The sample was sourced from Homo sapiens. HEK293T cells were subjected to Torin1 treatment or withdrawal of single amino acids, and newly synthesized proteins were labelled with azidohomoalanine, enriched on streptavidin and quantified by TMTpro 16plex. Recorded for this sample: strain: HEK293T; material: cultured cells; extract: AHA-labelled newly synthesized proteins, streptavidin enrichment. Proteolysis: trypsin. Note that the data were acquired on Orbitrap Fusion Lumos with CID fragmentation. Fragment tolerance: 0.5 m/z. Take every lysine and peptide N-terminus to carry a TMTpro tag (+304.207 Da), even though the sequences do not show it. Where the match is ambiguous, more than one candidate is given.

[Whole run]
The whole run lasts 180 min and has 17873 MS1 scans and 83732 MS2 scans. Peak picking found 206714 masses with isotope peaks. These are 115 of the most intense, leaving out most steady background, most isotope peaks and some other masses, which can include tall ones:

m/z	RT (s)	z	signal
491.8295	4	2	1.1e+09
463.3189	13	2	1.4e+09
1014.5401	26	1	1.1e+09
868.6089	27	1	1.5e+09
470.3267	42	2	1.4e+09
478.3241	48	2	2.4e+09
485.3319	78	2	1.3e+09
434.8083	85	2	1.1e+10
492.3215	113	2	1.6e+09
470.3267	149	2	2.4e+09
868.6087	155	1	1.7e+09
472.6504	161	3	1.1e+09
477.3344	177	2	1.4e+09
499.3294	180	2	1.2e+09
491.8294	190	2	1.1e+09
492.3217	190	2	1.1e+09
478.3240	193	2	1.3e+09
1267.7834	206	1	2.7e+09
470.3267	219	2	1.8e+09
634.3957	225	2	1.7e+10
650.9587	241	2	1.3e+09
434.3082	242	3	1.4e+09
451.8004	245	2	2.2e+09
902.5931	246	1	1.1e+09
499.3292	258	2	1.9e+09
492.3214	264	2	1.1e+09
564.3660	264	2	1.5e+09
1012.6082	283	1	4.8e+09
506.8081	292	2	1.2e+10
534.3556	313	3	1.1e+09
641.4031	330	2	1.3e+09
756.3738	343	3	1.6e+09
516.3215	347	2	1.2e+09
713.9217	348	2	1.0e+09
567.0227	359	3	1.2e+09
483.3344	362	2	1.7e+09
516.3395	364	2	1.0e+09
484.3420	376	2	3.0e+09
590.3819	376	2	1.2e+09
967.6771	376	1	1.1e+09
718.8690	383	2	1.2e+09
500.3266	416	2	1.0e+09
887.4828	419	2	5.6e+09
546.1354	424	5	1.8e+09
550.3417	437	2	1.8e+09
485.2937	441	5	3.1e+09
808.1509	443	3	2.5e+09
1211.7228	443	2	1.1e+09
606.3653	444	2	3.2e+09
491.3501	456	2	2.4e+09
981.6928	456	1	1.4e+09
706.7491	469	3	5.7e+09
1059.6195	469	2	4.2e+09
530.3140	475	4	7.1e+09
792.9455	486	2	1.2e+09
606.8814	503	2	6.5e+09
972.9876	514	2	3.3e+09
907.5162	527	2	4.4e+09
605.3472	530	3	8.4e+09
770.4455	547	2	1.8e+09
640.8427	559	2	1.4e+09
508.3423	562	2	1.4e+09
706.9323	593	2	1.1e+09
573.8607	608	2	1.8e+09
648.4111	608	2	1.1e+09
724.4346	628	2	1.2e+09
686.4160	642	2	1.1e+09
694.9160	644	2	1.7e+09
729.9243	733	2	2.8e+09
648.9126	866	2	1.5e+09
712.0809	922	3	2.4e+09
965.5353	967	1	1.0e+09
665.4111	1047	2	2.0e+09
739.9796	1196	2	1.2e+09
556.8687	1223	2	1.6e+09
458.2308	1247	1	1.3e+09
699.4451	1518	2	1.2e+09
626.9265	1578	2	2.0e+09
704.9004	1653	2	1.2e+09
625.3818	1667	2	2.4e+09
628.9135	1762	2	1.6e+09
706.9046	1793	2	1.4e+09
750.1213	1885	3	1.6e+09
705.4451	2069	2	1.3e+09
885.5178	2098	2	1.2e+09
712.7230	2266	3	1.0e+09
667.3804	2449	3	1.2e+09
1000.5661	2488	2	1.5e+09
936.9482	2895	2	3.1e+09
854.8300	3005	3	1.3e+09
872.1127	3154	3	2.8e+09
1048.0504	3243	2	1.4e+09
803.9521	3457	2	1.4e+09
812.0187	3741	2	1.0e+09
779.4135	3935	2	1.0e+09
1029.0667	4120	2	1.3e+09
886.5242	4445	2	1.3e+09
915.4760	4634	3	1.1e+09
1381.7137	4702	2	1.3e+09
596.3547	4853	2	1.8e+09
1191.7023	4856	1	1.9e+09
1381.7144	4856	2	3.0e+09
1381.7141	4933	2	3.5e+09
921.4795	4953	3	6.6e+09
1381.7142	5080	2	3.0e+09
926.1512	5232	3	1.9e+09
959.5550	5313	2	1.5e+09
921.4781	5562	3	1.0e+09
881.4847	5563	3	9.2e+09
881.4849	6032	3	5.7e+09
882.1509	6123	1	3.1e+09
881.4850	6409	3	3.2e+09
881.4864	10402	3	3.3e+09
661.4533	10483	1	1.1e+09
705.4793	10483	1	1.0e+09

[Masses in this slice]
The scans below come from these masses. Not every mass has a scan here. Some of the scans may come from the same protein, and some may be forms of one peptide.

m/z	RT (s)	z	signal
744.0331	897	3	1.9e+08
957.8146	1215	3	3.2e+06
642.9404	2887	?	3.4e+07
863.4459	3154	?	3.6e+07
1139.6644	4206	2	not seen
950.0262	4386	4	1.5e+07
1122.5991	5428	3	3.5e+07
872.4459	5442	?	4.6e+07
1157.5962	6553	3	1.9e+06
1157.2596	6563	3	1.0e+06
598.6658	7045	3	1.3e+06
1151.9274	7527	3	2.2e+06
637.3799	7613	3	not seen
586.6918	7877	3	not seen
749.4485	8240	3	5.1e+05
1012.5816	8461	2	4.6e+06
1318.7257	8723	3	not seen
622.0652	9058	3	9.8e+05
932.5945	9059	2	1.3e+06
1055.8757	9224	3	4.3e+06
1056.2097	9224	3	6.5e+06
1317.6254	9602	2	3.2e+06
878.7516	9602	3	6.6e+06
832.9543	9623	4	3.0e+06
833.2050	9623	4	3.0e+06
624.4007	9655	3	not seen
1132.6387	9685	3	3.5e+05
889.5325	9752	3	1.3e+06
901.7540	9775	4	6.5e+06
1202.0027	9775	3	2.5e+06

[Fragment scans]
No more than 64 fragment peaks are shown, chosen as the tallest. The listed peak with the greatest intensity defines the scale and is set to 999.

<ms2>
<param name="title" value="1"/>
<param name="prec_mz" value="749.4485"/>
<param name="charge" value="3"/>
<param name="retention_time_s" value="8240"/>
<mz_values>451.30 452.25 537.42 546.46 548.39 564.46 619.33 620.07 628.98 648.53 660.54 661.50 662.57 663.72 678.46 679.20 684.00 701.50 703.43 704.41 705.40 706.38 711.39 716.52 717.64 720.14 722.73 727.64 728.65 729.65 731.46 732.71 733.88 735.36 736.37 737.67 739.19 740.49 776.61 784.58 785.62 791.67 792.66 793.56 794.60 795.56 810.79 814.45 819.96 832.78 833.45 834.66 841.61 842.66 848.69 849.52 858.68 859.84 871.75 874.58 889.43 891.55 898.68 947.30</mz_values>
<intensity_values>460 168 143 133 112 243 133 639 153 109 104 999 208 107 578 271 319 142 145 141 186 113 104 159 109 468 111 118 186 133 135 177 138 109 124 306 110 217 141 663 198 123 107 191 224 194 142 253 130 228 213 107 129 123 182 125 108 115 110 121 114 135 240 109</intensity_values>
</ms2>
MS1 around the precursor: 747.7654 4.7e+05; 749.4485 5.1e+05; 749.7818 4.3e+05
Putative IDs:
#1 ALAVTFTTFVTEPLK: 0.90
From: Chloride channel CLIC-like protein 1 (CLCC1, Q96S66)
What each peak is: y1 = 451.30, y1+i = 452.25, y2 = 564.46, y8^2 = 620.07, b9^2 = 628.98, y3 = 661.50, y3+i = 662.57, b10^2 = 678.46, b11-H2O^2 = 720.14, b12-H2O^2 = 784.58, b12^2 = 793.56, y11^2 = 794.60, y5 = 891.55, b14^2 = 898.68

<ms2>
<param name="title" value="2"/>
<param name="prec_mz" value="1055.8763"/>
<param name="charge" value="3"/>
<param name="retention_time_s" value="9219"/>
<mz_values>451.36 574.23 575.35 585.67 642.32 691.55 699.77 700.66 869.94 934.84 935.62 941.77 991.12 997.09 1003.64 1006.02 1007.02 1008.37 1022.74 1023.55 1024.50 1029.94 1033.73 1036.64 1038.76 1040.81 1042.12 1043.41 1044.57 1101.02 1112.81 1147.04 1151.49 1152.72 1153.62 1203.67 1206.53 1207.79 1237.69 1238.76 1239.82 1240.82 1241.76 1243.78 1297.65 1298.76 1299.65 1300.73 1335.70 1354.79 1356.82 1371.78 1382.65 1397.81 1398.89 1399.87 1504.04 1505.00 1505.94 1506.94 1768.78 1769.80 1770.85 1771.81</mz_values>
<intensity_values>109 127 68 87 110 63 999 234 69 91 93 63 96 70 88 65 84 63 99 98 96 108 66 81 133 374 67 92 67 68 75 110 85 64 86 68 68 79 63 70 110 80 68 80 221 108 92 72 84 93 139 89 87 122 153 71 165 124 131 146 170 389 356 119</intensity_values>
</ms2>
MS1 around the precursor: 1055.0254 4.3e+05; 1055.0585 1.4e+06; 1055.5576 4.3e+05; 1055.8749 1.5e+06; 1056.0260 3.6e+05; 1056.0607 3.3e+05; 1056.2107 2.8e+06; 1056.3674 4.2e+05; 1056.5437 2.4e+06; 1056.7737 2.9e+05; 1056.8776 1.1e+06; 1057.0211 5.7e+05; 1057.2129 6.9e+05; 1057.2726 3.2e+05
Putative IDs:
#1 VKEFGIDPQNMFEFWDWVGGR: 0.99
From: Glucose-6-phosphate isomerase (GPI, P06744)
What each peak is: y5 = 574.23, b5^2 = 585.67, b6^2 = 642.32, b7^2 = 699.77, b11^2 = 934.84, b12^2 = 1008.37, y18^2 = 1101.02, b4 = 1112.81, y9 = 1151.49, b7 = 1397.81, y14 = 1768.78

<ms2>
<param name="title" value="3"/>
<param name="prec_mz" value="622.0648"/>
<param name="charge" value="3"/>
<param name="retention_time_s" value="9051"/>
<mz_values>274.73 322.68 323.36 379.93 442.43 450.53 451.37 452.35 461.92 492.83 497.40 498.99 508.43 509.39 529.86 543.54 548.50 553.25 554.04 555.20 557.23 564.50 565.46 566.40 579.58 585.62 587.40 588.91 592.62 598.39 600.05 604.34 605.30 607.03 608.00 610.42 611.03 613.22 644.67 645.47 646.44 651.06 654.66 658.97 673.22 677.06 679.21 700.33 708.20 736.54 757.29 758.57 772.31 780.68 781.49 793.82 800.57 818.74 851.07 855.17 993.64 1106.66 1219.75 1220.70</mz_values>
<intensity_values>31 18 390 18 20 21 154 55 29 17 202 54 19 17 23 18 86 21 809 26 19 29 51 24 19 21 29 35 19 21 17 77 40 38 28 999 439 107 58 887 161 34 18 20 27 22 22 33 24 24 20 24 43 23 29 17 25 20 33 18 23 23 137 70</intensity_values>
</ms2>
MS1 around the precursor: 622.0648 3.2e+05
Putative IDs:
#1 LYDILALLPPK: 0.99
From: HEAT repeat-containing protein 5B (HEATR5B, Q9P2D3)
What each peak is: y2^2 = 274.73, y3^2 = 323.36, y1 = 451.37, y1+i = 452.35, b5^2 = 461.92, b6^2 = 497.40, y2 = 548.50, b7^2 = 554.04, b8^2 = 610.42, y3 = 645.47, y3+i = 646.44, y4 = 758.57, b6 = 993.64, b7 = 1106.66, b8 = 1219.75, b8+i = 1220.70

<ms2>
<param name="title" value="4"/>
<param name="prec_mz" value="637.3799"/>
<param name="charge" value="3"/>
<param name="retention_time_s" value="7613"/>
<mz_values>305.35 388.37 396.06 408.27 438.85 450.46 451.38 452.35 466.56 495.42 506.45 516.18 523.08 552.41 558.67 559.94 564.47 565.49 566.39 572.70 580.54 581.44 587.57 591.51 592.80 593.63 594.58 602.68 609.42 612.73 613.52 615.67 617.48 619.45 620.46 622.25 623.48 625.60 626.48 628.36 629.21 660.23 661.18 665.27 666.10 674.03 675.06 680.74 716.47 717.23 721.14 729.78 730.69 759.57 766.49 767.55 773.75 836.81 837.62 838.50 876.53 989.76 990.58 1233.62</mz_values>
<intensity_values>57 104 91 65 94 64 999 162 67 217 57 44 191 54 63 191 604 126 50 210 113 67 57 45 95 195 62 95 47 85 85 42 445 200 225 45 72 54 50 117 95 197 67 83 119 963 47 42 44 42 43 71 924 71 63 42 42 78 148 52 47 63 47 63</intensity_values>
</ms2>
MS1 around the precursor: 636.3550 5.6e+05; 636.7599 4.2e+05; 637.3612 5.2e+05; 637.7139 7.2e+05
Putative IDs:
#1 MAGLQALEDIIK: 0.85
#2 FAYKDPEK: 0.10
More than one peptide fits the precursor and some of the fragments.
From: HEAT repeat-containing protein 5B (HEATR5B, Q9P2D3)
What each peak is for the leading candidate: a1 = 408.27, b6^2 = 438.85, y1 = 451.38, y1+i = 452.35, b7^2 = 495.42, b8^2 = 559.94, y2 = 564.47, y2+i = 565.49, y8^2 or b9^2 = 617.48, y9^2 or b10^2 = 674.03, b11^2 = 730.69, b6 = 876.53, b7 = 989.76, b7+i = 990.58

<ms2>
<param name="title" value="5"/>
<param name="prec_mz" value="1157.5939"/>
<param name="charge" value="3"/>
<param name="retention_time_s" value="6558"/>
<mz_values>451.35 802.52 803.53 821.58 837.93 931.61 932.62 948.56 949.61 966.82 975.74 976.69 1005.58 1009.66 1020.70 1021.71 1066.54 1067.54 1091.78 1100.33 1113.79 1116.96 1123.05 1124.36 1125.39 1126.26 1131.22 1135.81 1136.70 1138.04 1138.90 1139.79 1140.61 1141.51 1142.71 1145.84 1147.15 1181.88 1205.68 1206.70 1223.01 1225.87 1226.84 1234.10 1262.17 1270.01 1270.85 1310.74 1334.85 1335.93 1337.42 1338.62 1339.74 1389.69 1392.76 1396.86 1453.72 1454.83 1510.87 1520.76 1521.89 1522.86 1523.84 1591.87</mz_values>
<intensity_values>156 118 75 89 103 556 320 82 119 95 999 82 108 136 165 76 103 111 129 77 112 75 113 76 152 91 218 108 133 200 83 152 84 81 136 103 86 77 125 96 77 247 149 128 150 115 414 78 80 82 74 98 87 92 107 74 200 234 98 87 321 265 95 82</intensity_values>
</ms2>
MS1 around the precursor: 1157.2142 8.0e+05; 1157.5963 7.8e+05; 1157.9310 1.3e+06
Putative IDs:
#1 ALEALEPM[+15.9949]YDPDTLAQDAN[+0.9840]AAQQELK: 0.70
#2 ALEALEPM[+15.9949]YDPDTLAQ[+0.9840]DANAAQQELK: 0.15
The peaks do not settle the modification site.
From: General transcription factor 3C polypeptide 3 (GTF3C3, Q9Y5Q9)
What each peak is for the leading candidate: y1 = 451.35, b5 = 802.52, y4 = 821.58, b6 = 931.61, b6+i = 932.62, y5 = 949.61, b15^2 = 975.74, y16^2 = 1009.66, y6 = 1020.70, y6+i = 1021.71, y7 = 1091.78, b18-H2O^2 = 1124.36, y18-H2O^2 = 1139.79, b19-H2O^2 = 1181.88, y8 = 1206.70, y20^2 = 1270.85, a9 = 1310.74, b9 = 1338.62, b9+i = 1339.74, b23^2 = 1389.69, y10 = 1392.76, b10 = 1453.72, b25^2 = 1510.87, y11 = 1520.76, y12 = 1591.87

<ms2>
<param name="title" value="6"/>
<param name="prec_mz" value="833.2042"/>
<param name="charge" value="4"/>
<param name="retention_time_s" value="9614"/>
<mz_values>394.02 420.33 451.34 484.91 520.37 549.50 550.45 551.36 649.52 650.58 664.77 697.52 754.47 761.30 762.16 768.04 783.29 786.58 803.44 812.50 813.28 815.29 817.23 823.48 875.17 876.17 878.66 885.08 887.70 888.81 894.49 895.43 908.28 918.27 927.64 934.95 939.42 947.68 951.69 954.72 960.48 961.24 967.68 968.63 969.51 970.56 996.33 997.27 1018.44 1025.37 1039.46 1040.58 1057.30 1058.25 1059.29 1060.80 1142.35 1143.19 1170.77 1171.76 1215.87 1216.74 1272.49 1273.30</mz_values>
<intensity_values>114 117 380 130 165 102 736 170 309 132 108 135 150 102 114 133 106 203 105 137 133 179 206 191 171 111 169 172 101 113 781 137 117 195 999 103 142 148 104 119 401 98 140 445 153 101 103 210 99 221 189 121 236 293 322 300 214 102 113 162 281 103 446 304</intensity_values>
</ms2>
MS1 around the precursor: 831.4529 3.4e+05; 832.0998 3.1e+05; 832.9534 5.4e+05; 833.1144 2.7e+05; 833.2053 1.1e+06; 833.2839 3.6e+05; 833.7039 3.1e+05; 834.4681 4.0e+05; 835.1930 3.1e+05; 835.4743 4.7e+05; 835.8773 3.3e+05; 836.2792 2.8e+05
Putative IDs:
#1 AGNYEEALQLYQHAVQYFLHVVK via the M+1 peak: 0.45
#2 AGNYEEALQLYQ[+0.9840]HAVQYFLHVVK: 0.20
#3 AGN[+0.9840]YEEALQLYQHAVQYFLHVVK: 0.10
#4 AGNYEEALQLYQHAVQ[+0.9840]YFLHVVK: 0.05
From: Vacuolar protein sorting-associated protein 4B (VPS4B, O75351), if the peptide is right
What each peak is for the leading candidate: y4^2 = 394.02, y1 = 451.34, y2 = 550.45, y2+i = 551.36, y3 = 649.52, y3+i = 650.58, y10^2 = 754.47, y4 = 786.58, b20^3 = 894.49, y13^2 = 968.63, y14^2 = 1025.37, b7 = 1039.46, b7+i = 1040.58, b16^2 = 1060.80, b17^2 = 1142.35, b18^2 = 1215.87, b19^2 = 1272.49

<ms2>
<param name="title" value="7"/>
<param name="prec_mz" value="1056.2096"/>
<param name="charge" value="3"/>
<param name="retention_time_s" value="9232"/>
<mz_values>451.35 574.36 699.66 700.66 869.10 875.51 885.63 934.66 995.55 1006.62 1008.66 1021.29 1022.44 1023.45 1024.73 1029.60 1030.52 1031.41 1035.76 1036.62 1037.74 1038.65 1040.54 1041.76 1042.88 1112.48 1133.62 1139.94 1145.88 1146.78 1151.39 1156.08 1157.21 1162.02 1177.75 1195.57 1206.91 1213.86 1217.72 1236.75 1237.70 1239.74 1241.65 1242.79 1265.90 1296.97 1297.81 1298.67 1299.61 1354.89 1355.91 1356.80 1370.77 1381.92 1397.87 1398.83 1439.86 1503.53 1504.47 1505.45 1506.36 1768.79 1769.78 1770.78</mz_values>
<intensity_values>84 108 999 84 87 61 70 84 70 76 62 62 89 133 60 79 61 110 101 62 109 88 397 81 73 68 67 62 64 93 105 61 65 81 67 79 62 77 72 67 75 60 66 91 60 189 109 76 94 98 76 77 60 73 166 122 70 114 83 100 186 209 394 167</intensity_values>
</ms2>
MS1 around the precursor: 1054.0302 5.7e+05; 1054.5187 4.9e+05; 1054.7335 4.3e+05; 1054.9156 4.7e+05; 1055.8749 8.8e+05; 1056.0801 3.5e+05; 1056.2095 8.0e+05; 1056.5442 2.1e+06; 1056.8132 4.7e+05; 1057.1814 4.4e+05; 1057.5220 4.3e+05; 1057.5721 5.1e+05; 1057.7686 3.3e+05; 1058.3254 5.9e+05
Putative IDs:
#1 VKEFGIDPQNMFEFWDWVGGR via the M+1 peak: 0.30
#2 VKEFGIDPQN[+0.9840]MFEFWDWVGGR: 0.25
#3 VKEFGIDPQ[+0.9840]NMFEFWDWVGGR: 0.25
From: Glucose-6-phosphate isomerase (GPI, P06744), if the peptide is right
What each peak is for the leading candidate: y5 = 574.36, b7^2 = 699.66, b10^2 = 869.10, y7 = 875.51, b11^2 = 934.66, y8 = 1022.44, y9-H2O = 1133.62, y9 = 1151.39, b16^2 = 1296.97, y20^2 = 1381.92, b7 = 1397.87, b7+i = 1398.83, y14 = 1768.79

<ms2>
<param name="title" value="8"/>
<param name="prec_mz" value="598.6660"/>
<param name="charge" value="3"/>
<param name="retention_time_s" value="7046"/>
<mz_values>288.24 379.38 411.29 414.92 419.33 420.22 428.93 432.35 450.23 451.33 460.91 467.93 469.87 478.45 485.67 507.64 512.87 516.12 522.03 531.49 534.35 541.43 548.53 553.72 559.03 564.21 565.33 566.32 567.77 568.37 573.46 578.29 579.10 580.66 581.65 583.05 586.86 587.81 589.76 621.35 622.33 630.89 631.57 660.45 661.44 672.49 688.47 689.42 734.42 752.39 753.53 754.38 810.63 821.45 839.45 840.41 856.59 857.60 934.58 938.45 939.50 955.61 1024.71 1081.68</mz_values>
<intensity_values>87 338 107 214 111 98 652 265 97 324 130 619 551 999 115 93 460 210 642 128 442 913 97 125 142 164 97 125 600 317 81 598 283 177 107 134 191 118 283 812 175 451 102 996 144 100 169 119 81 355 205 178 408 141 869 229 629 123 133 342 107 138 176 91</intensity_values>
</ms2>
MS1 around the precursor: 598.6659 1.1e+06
Putative IDs:
#1 LLEPVVSMSDMLR: 0.99
From: Vacuolar protein sorting-associated protein 4B (VPS4B, O75351)
What each peak is: y2 = 288.24, y3 = 419.33, y8^2 = 469.87, b6^2 = 478.45, b7-H2O^2 = 512.87, b7^2 = 522.03, b2 = 531.49, y4 = 534.35, y10^2 = 567.77, y5 = 621.35, y5+i = 622.33, b9^2 = 630.89, b3 = 660.45, b3+i = 661.44, b10^2 = 688.47, y6-H2O = 734.42, y6 = 752.39, y6+i = 753.53, b12^2 = 810.63, y7-H2O = 821.45, y7 = 839.45, y7+i = 840.41, b5 = 856.59, b5+i = 857.60, y8 = 938.45, y8+i = 939.50, b6 = 955.61, b7-H2O = 1024.71

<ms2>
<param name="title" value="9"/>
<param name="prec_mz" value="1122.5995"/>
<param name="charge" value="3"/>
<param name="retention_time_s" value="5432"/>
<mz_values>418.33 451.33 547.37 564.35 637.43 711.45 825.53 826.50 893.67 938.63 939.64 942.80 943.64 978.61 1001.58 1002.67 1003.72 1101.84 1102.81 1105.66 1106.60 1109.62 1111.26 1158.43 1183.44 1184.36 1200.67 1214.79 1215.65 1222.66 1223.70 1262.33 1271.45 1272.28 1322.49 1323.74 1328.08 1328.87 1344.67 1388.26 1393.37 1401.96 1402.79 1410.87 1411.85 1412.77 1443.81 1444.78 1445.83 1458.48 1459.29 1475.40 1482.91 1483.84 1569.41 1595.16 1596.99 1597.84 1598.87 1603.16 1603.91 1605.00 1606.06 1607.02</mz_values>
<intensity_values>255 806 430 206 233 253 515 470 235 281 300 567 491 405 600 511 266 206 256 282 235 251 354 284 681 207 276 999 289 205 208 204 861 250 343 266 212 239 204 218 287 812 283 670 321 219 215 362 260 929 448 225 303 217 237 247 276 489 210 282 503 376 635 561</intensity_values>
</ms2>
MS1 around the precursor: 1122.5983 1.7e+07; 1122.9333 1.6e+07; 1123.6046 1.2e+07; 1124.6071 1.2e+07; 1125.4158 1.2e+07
Putative IDs:
#1 IEPELDGSAQVTSHDASTN[+0.9840]GLINFIK: 0.50
#2 IEPELDGSAQ[+0.9840]VTSHDASTNGLINFIK: 0.15
The peaks do not settle the modification site.
From: Glucose-6-phosphate isomerase (GPI, P06744), if the peptide is right
What each peak is for the leading candidate: b1 = 418.33, y1 = 451.33, b2 = 547.37, y2 = 564.35, y3 = 711.45, y4 = 825.53, y5 = 938.63, b15^2 = 942.80, b6 = 1001.58, y18^2 = 1111.26, b20^2 = 1158.43, y20^2 = 1183.44, b21^2 = 1214.79, y8 = 1223.70, b22-H2O^2 = 1262.33, b22^2 = 1271.45, b23^2 = 1328.08, b10 = 1344.67, b24^2 = 1401.96, y10 = 1411.85, y10+i = 1412.77, b11 = 1443.81, b25^2 = 1458.48, y11 = 1482.91, y11+i = 1483.84, y12 = 1597.84, y12+i = 1598.87

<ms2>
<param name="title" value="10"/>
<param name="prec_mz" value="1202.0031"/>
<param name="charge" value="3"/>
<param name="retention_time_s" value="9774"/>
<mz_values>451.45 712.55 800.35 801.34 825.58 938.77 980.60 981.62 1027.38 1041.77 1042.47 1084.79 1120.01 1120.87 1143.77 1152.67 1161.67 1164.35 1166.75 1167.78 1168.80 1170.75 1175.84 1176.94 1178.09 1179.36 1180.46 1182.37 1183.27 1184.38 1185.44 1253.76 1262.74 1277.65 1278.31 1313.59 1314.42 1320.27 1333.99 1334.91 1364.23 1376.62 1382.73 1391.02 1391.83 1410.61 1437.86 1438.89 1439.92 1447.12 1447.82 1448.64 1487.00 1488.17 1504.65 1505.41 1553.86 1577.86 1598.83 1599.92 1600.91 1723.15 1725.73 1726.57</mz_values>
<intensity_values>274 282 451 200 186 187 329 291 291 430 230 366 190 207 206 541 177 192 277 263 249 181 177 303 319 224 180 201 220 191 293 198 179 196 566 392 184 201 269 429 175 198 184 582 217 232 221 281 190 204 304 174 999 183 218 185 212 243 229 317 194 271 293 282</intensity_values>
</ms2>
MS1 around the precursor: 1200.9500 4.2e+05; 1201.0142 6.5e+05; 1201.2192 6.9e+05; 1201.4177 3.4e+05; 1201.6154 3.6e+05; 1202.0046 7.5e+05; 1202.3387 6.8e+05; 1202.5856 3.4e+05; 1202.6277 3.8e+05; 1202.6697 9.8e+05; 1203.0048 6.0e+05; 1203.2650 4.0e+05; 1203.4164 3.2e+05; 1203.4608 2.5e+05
Putative IDs:
#1 FLNGEDWKPGALDDALSDILINFK: 0.90
From: Chloride channel CLIC-like protein 1 (CLCC1, Q96S66)
What each peak is: y1 = 451.45, y3 = 712.55, b8^2 = 800.35, y4 = 825.58, y5 = 938.77, b6 = 980.60, b15^2 = 1120.01, y7 or b7 = 1166.75, y8 = 1253.76, b18^2 = 1277.65, b19^2 = 1333.99, y10 = 1437.86, b21^2 = 1447.12

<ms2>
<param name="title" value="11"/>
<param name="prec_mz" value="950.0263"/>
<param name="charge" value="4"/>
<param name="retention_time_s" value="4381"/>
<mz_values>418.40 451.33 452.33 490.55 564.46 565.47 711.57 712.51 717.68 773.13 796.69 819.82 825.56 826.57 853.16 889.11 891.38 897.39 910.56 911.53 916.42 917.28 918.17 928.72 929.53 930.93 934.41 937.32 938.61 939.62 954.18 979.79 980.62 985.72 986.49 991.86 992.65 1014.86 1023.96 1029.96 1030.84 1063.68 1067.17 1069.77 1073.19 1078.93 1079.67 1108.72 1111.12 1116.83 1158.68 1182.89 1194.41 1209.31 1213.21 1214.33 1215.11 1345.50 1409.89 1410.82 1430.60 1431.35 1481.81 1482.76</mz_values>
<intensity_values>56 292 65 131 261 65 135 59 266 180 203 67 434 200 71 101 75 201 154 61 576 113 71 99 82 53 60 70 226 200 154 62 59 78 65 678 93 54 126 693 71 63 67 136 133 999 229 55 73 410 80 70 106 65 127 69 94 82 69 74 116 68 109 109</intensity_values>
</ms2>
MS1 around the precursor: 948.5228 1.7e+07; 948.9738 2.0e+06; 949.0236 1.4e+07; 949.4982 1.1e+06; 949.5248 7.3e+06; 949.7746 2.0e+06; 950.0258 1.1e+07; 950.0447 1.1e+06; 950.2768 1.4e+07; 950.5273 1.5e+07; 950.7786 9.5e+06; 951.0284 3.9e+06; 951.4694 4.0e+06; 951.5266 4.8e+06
Putative IDs:
#1 KIEPELDGSAQVTSHDASTNGLINFIK: 0.98
From: Glucose-6-phosphate isomerase (GPI, P06744)
What each peak is: y1 = 451.33, y1+i = 452.33, b3^2 = 490.55, y2 = 564.46, y2+i = 565.47, y3 = 711.57, y3+i = 712.51, b7^2 = 717.68, b16^3 = 773.13, b17^3 = 796.69, y4 = 825.56, y4+i = 826.57, b11^2 = 889.11, b20^3 = 897.39, b21^3 = 916.42, y5 = 938.61, b22^3 = 954.18, b3 = 979.79, b23^3 = 991.86, b24^3 = 1029.96, b25^3 = 1078.93, y7 = 1108.72, b16^2 = 1158.68, y20^2 = 1182.89, b17^2 = 1194.41, b20^2 = 1345.50, y24^2 = 1409.89, y10 = 1410.82, b22^2 = 1430.60, y11 = 1481.81, y11+i = 1482.76

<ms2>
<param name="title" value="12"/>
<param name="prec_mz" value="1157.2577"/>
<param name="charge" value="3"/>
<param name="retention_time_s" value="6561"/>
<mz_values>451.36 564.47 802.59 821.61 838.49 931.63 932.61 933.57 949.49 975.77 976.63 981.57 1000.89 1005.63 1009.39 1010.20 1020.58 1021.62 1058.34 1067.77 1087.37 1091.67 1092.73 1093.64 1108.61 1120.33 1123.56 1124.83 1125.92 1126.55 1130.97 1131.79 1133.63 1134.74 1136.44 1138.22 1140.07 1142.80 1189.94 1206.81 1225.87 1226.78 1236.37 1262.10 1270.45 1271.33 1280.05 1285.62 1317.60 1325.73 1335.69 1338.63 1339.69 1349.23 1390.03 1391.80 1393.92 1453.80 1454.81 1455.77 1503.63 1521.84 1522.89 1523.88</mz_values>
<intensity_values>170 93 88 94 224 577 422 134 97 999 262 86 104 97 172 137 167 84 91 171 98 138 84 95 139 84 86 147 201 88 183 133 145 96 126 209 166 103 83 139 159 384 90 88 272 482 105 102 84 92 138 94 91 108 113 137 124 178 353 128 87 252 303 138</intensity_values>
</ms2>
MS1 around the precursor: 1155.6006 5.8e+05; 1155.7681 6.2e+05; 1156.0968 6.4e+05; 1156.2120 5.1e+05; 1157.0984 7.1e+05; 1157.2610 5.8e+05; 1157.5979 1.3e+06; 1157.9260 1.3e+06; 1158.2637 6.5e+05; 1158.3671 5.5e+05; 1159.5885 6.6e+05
Putative IDs:
#1 ALEALEPM[+15.9949]YDPDTLAQDANAAQQELK: 0.90
From: General transcription factor 3C polypeptide 3 (GTF3C3, Q9Y5Q9)
What each peak is: y1 = 451.36, y2 = 564.47, b5 = 802.59, y4 = 821.61, b6 = 931.63, b6+i = 932.61, y5 = 949.49, b15^2 = 975.77, y16^2 = 1009.39, y6 = 1020.58, y6+i = 1021.62, y7 = 1091.67, y7+i = 1092.73, b20^2 = 1225.87, y20^2 = 1270.45, b9 = 1338.63, b9+i = 1339.69, y10 = 1391.80, b10 or b24^2 = 1453.80, a11 = 1522.89

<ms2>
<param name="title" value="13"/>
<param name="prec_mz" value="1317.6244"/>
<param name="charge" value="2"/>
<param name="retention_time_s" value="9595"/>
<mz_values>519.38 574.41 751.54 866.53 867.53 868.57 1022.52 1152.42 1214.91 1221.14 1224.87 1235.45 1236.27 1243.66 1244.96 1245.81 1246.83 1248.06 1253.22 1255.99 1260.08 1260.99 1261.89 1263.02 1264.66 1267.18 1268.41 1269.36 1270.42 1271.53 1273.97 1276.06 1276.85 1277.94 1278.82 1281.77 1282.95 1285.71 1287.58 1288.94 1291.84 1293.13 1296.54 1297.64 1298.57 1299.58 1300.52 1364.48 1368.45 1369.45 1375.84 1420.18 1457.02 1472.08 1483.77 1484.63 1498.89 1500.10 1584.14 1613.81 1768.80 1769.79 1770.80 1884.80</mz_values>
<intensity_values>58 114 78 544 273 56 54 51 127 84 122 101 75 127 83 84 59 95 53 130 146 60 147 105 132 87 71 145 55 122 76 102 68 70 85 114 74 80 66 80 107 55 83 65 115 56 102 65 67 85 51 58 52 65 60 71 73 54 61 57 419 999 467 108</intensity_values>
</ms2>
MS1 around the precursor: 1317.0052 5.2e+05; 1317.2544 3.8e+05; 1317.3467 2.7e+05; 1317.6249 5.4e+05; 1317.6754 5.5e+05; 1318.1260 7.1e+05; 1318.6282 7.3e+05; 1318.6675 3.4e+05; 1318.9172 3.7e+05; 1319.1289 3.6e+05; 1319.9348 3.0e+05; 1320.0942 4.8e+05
Compared with scan 2, this peptide measures about 531.37 Da lighter. Shared peaks include that scan's y5 and y14. Shifted by that mass: that scan's b7 to 866.53 (b5 here).
Putative IDs:
#1 EFGIDPQNMFEFWDWVGGR: 0.90
From: Glucose-6-phosphate isomerase (GPI, P06744)
What each peak is: y5 = 574.41, b4 = 751.54, b5 = 866.53, b5+i = 867.53, y8 = 1022.52, y10 = 1298.57, y10+i = 1299.58, b10 = 1483.77, y14 = 1768.80

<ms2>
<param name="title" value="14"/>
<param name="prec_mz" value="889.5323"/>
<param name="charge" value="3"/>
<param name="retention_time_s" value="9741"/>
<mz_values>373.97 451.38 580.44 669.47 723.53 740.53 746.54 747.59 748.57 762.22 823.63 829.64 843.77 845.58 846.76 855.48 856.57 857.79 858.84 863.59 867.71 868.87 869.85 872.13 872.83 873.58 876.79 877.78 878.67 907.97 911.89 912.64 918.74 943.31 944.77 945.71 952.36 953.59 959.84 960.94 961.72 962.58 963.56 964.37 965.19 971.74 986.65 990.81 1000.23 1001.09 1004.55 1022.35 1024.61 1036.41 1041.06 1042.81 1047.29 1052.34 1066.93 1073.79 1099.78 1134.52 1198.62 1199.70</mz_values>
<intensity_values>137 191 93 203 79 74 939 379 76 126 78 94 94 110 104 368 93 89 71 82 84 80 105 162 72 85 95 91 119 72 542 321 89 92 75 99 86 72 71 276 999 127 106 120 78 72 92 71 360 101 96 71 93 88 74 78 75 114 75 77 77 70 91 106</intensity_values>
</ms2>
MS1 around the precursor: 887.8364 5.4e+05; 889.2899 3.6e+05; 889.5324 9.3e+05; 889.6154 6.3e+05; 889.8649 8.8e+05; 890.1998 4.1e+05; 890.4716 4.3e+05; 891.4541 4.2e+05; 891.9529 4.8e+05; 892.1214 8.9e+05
Putative IDs:
#1 YYELLLVNPIWLVPPTK: 0.90
From: Chloride channel CLIC-like protein 1 (CLCC1, Q96S66)
What each peak is: y4^2 = 373.97, y1 = 451.38, y4 = 746.54, y4+i = 747.59, b10^2 = 762.22, y5 = 845.58, b11^2 or b4-H2O = 855.48, b4 = 873.58, b12^2 = 911.89, b13-H2O^2 = 952.36, b5 = 986.65, b7 = 1198.62

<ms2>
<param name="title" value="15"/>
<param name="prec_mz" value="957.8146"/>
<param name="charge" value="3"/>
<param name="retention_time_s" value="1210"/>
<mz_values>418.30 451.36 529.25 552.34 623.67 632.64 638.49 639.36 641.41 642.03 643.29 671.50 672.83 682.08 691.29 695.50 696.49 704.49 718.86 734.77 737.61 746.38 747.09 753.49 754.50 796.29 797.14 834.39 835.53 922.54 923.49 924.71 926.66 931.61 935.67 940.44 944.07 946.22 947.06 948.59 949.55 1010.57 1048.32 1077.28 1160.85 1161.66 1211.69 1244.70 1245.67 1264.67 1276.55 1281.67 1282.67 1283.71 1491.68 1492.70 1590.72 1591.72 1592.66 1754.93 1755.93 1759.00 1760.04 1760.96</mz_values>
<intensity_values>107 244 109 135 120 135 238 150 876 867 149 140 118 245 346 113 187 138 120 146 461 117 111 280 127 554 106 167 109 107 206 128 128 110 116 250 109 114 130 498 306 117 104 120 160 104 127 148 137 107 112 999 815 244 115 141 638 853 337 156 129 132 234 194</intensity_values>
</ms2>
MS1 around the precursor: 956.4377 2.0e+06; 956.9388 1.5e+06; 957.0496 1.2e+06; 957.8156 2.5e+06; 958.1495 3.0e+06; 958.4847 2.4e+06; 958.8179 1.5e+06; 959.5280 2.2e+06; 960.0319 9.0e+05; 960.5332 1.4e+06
Putative IDs:
#1 LSAEENPDDSEVPSSSGINSTK: 0.99
From: General transcription factor 3C polypeptide 3 (GTF3C3, Q9Y5Q9)
What each peak is: b1 = 418.30, y1 = 451.36, y2 = 552.34, b9^2 = 638.49, y10^2 = 641.41, y11-H2O^2 or b10^2 = 682.08, y11^2 = 691.29, b11-H2O^2 = 737.61, b11^2 or y12-H2O^2 = 746.38, y4 = 753.49, y4+i = 754.50, b12^2 = 796.29, b5 = 834.39, b5+i = 835.53, b15-H2O^2 = 922.54, y6 = 923.49, b15^2 = 931.61, b6 = 948.59, b6+i = 949.55, y7 = 1010.57, b20^2 = 1160.85, y10-NH3 = 1264.67, y10 = 1281.67, y10+i = 1282.67, b11 = 1491.68, b12 = 1590.72

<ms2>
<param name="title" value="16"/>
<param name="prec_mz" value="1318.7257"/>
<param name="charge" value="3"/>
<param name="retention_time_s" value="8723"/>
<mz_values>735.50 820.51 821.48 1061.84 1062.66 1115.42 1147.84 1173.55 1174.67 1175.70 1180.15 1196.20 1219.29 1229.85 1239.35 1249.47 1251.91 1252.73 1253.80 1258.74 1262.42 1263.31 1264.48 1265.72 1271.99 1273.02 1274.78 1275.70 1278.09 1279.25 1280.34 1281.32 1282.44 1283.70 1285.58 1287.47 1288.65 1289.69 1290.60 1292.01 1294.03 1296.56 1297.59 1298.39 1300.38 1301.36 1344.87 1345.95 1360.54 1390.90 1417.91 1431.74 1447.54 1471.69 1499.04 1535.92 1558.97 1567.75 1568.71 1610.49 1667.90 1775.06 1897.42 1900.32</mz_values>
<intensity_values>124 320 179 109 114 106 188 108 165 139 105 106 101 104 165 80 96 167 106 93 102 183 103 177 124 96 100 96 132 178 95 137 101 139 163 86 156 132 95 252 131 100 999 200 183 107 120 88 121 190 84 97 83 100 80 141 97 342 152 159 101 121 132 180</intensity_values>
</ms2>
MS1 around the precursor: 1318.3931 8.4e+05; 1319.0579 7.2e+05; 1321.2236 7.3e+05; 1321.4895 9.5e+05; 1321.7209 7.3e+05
Putative IDs:
#1 TITDVIN[+0.9840]IGIGGSDLGPLM[+15.9949]VTEALKPYSSGGPR: 0.30
From: Glucose-6-phosphate isomerase (GPI, P06744), if the peptide is right
What each peak is: b4 = 735.50, y8 = 820.51, y8+i = 821.48, b7 = 1062.66, y9 = 1252.73, y9+i = 1253.80, b25-H2O^2 = 1558.97, b25^2 = 1567.75, y29^2 = 1610.49, y30^2 = 1667.90, b15 or y32^2 = 1775.06

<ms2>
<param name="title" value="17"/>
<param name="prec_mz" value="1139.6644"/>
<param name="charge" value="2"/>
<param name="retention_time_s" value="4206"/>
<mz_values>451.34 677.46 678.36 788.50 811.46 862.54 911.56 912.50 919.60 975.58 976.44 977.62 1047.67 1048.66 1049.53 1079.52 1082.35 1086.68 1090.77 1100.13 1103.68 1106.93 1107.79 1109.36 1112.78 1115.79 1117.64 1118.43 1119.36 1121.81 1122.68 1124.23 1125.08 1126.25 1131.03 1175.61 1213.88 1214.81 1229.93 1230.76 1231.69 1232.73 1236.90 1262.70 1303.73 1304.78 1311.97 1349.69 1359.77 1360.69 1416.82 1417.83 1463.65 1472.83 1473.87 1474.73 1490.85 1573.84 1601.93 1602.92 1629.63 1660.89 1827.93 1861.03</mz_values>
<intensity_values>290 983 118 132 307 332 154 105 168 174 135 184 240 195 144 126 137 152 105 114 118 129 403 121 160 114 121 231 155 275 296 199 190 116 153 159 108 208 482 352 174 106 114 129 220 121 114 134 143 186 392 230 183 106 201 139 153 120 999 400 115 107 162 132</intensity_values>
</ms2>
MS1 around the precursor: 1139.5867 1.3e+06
Putative IDs:
#1 ISLSTLQQQLGQPEK: 0.99
From: General transcription factor 3C polypeptide 3 (GTF3C3, Q9Y5Q9)
What each peak is: y1 = 451.34, y3 = 677.46, y3+i = 678.36, b5-H2O or y4-NH3 = 788.50, y5 = 862.54, b6 = 919.60, y6 = 975.58, y6+i = 976.44, b7 = 1047.67, b7+i = 1048.66, y7 = 1103.68, b8 = 1175.61, y8 = 1231.69, y8+i = 1232.73, b9 = 1303.73, b9+i = 1304.78, y9 = 1359.77, b10 = 1416.82, b10+i = 1417.83, y10 = 1472.83, b11 = 1473.87, b11+i = 1474.73, y11 = 1573.84, b12 = 1601.93, b12+i = 1602.92, y12 = 1660.89, b14 = 1827.93, y14 = 1861.03

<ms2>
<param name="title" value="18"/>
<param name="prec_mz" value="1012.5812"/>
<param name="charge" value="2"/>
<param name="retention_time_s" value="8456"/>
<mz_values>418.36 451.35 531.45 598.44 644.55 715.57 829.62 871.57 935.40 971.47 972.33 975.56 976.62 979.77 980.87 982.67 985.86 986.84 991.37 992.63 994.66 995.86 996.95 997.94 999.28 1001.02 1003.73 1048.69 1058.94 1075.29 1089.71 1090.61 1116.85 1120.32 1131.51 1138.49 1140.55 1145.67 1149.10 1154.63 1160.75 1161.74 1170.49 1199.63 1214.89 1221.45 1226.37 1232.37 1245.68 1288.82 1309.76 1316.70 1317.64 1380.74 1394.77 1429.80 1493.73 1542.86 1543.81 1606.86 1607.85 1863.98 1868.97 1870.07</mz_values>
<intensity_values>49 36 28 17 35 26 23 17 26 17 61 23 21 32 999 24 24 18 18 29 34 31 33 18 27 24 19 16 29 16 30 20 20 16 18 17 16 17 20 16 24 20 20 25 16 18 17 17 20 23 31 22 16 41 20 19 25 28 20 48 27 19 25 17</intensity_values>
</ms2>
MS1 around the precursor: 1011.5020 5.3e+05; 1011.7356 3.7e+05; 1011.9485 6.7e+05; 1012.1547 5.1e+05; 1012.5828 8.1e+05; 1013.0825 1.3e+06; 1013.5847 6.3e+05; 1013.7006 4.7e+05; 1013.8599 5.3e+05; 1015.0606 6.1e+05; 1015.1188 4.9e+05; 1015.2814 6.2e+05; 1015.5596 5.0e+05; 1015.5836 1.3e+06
Putative IDs:
#1 ILLANFLAQTEALM[+15.9949]R: 0.90
From: Glucose-6-phosphate isomerase (GPI, P06744)
What each peak is: b1 = 418.36, b2 = 531.45, b3 = 644.55, b4 = 715.57, b5 = 829.62, y8 = 935.40, b6 = 976.62, b7 = 1089.71, b7+i = 1090.61, b8 = 1160.75, b8+i = 1161.74, b9 = 1288.82, y11 = 1309.76, y12 = 1380.74, y13 = 1493.73, y14 = 1606.86, y14+i = 1607.85

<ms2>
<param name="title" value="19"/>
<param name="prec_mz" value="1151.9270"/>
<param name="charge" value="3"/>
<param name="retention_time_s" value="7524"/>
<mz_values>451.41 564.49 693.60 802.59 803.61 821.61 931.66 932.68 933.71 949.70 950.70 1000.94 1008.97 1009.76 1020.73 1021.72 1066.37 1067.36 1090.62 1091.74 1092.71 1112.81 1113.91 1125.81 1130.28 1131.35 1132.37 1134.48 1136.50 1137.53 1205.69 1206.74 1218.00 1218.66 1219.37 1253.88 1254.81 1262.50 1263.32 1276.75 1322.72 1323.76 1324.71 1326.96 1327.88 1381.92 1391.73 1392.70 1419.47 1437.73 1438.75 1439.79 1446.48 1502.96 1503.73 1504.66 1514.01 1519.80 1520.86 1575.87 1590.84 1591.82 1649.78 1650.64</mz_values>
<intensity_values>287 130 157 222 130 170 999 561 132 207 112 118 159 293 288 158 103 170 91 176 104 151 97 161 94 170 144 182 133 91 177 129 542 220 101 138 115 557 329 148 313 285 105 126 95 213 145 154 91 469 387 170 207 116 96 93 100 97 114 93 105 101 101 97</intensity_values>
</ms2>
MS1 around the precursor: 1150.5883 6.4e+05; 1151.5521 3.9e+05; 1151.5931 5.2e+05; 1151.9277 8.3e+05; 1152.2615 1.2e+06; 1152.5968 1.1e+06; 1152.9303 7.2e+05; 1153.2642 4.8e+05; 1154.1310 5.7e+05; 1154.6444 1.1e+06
Compared with scan 12, this peptide measures about 15.99 Da lighter. Shared peaks include scan 12's y1, y2, y4, y5, y6, y7, y10 and y16^2. Moved by the same mass, divided by the ion's charge: scan 12's b9 to 1322.72, b20^2 to 1218.00, y20^2 to 1262.50.
Putative IDs:
#1 ALEALEPMYDPDTLAQDANAAQQELK: 0.99
From: General transcription factor 3C polypeptide 3 (GTF3C3, Q9Y5Q9)
What each peak is: y1 = 451.41, y2 = 564.49, y3 = 693.60, b5 = 802.59, y4 = 821.61, b6 = 931.66, y5 = 949.70, y5+i = 950.70, y16^2 = 1008.97, y6 = 1020.73, y6+i = 1021.72, y7 = 1091.74, y7+i = 1092.71, y8 = 1205.69, y8+i = 1206.74, b20^2 = 1218.00, y20^2 = 1262.50, y9 = 1276.75, b9 = 1322.72, b9+i = 1323.76, y21^2 = 1326.96, y10 = 1391.73, y10+i = 1392.70, b10 = 1437.73, b10+i = 1438.75, y11 = 1519.80, y11+i = 1520.86, y12 = 1590.84, y12+i = 1591.82, b12 = 1649.78, b12+i = 1650.64

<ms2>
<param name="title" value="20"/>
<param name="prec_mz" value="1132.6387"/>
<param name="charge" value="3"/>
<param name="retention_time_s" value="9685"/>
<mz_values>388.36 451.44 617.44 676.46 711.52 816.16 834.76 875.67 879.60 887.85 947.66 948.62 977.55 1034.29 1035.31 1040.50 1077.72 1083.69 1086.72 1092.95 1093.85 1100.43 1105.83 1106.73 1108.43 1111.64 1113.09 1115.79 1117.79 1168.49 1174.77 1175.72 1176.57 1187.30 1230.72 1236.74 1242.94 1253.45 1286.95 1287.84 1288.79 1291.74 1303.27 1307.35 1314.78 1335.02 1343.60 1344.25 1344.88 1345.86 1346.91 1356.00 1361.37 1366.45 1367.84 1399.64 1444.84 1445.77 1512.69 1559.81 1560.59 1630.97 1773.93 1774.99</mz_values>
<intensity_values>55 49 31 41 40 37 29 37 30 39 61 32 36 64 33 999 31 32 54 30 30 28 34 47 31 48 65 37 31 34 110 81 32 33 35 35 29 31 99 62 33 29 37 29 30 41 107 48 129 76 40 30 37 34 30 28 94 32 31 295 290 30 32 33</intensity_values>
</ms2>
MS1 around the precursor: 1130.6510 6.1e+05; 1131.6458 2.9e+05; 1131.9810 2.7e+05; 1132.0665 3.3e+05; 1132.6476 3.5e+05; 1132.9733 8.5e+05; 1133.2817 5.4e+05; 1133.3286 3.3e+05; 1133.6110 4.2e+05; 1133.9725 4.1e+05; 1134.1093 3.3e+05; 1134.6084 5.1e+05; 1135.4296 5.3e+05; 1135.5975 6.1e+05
Putative IDs:
#1 TITDVINIGIGGSDLGPLMVTEALKPY: 0.90
From: Glucose-6-phosphate isomerase (GPI, P06744)
What each peak is: y3 = 711.52, b6 = 947.66, b6+i = 948.62, b19^2 = 1086.72, y19^2 = 1111.64, y20^2 = 1168.49, b8 = 1174.77, b8+i = 1175.72, b23^2 = 1286.95, b24^2 = 1343.60, b10 = 1344.88, b10+i = 1345.86, y9 = 1356.00, b25^2 = 1559.81, b15 = 1773.93, b15+i = 1774.99

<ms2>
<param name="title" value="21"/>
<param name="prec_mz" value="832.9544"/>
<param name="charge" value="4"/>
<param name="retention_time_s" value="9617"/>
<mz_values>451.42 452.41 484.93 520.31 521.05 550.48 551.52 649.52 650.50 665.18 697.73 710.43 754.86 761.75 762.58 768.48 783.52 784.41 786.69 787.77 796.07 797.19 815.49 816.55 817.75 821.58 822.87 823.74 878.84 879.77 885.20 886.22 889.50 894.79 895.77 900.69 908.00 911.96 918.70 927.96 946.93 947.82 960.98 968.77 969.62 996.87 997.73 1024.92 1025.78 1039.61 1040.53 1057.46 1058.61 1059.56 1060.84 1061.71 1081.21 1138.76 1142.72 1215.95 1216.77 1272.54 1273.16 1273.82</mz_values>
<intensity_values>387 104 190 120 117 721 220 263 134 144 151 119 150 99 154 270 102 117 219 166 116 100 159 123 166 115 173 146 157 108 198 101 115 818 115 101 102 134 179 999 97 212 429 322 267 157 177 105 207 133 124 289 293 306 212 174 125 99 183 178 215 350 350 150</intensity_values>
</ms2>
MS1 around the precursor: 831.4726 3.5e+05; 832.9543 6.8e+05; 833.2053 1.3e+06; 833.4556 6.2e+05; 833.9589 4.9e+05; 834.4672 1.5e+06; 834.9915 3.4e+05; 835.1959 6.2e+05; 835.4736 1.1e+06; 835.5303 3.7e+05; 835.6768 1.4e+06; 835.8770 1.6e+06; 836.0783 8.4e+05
Putative IDs:
#1 AGNYEEALQLYQHAVQYFLHVVK: 0.99
From: Vacuolar protein sorting-associated protein 4B (VPS4B, O75351)
What each peak is: y1 = 451.42, y1+i = 452.41, y2 = 550.48, y2+i = 551.52, y3 = 649.52, y3+i = 650.50, b4 = 710.43, y4 = 786.69, y13^2 = 968.77, b15^2 = 996.87, b7 = 1039.61, b16^2 = 1060.84, b18^2 = 1215.95, b19^2 = 1272.54

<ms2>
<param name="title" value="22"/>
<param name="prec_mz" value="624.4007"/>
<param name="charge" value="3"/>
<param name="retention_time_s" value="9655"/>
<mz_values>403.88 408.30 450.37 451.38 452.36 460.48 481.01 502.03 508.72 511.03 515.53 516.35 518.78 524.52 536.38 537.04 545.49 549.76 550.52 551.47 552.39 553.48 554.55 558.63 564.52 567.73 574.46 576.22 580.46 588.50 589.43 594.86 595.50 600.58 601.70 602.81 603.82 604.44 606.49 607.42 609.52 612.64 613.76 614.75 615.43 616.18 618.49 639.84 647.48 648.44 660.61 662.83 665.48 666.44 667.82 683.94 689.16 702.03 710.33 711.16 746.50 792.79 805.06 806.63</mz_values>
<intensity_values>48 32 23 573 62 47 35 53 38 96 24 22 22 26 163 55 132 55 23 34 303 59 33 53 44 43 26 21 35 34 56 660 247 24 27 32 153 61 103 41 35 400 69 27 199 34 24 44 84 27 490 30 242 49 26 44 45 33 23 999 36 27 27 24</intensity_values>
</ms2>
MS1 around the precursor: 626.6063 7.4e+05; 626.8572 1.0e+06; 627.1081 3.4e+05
Putative IDs:
#1 AIFAVLTSVLTK: 0.90
From: General transcription factor 3C polypeptide 3 (GTF3C3, Q9Y5Q9)
What each peak is: y1 = 451.38, y1+i = 452.36, b7^2 = 511.03, b8-H2O^2 = 545.49, y2 = 552.39, y2+i = 553.48, b9-H2O^2 = 594.86, b9^2 = 603.82, y3-H2O = 647.48, b10^2 = 660.61, y3 = 665.48, y3+i = 666.44, b11^2 = 711.16, b5 = 806.63

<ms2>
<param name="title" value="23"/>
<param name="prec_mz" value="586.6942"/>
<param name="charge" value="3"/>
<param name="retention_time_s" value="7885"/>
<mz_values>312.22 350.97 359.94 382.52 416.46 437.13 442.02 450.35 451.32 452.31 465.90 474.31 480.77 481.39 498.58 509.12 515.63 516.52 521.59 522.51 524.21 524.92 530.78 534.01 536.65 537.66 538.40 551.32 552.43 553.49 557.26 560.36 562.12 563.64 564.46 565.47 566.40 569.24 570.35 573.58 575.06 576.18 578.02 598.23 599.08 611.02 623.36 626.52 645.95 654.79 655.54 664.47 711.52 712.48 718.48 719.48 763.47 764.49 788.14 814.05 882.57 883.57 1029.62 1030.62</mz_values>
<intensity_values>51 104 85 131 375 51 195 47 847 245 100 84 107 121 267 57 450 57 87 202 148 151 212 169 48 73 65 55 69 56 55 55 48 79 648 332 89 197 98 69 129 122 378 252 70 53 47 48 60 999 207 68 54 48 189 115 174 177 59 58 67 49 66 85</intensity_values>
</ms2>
Putative IDs:
#1 AALSALESFLK: 0.75
From: DNA-dependent protein kinase catalytic subunit (PRKDC, P78527), if the peptide is right
What each peak is: b5-H2O^2 = 350.97, b5^2 = 359.94, b6^2 = 416.46, y1 = 451.32, y1+i = 452.31, b7^2 = 480.77, b8-H2O^2 = 515.63, b8^2 = 524.21, b3 = 560.36, y2 = 564.46, b9^2 = 598.23, b10^2 = 654.79, y3 = 711.52, b5 = 718.48, b5+i = 719.48, b8-H2O = 1029.62

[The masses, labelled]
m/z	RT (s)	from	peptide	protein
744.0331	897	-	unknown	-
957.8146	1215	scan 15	LSAEENPDDSEVPSSSGINSTK	GTF3C3
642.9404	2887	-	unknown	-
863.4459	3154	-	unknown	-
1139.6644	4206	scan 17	ISLSTLQQQLGQPEK	GTF3C3
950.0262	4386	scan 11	KIEPELDGSAQVTSHDASTNGLINFIK	GPI
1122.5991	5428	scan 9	IEPELDGSAQVTSHDASTN[+0.9840]GLINFIK (uncertain)	GPI, if the peptide is right
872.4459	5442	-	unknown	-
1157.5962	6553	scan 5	ALEALEPM[+15.9949]YDPDTLAQDAN[+0.9840]AAQQELK (site uncertain)	GTF3C3
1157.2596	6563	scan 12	ALEALEPM[+15.9949]YDPDTLAQDANAAQQELK	GTF3C3
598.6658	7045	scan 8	LLEPVVSMSDMLR	VPS4B
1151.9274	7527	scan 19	ALEALEPMYDPDTLAQDANAAQQELK	GTF3C3
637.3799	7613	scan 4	MAGLQALEDIIK	HEATR5B
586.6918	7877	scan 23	AALSALESFLK (uncertain)	PRKDC, if the peptide is right
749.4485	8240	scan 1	ALAVTFTTFVTEPLK	CLCC1
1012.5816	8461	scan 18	ILLANFLAQTEALM[+15.9949]R	GPI
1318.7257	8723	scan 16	TITDVIN[+0.9840]IGIGGSDLGPLM[+15.9949]VTEALKPYSSGGPR (only a guess)	GPI, if the peptide is right
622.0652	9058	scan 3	LYDILALLPPK	HEATR5B
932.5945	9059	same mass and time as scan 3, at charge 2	LYDILALLPPK	HEATR5B
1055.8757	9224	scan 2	VKEFGIDPQNMFEFWDWVGGR	GPI
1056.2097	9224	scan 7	VKEFGIDPQNMFEFWDWVGGR via the M+1 peak (only a guess)	GPI, if the peptide is right
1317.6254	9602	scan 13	EFGIDPQNMFEFWDWVGGR	GPI
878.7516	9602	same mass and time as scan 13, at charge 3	EFGIDPQNMFEFWDWVGGR	GPI
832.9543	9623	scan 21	AGNYEEALQLYQHAVQYFLHVVK	VPS4B
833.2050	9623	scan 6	AGNYEEALQLYQHAVQYFLHVVK via the M+1 peak (only a guess)	VPS4B, if the peptide is right
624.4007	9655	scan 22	AIFAVLTSVLTK	GTF3C3
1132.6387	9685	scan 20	TITDVINIGIGGSDLGPLMVTEALKPY	GPI
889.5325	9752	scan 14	YYELLLVNPIWLVPPTK	CLCC1
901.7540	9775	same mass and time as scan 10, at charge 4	FLNGEDWKPGALDDALSDILINFK	CLCC1
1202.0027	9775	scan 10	FLNGEDWKPGALDDALSDILINFK	CLCC1

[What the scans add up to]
- Scans 1, 10 and 14: 3 peptides of Chloride channel CLIC-like protein 1 (CLCC1, Q96S66). These scans cover residues 140-163 and 282-313 of its 551 residues.
- Scans 2, 11, 13, 18 and 20: 5 peptides of Glucose-6-phosphate isomerase (GPI, P06744). These scans cover residues 148-174, 253-273, 424-438 and 524-550 of its 558 residues. Scans 7, 9 and 16 may belong here too.
- Scans 3 and 4: 2 peptides of HEAT repeat-containing protein 5B (HEATR5B, Q9P2D3). These scans cover residues 673-683 and 1312-1323 of its 2071 residues.
- Scans 5, 12, 15, 17, 19 and 22: 4 peptides of General transcription factor 3C polypeptide 3 (GTF3C3, Q9Y5Q9). These scans cover residues 42-63, 494-534 and 611-622 of its 886 residues.
- Scans 8 and 21: 2 peptides of Vacuolar protein sorting-associated protein 4B (VPS4B, O75351). These scans cover residues 24-46 and 404-416 of its 444 residues. Scan 6 may belong here too.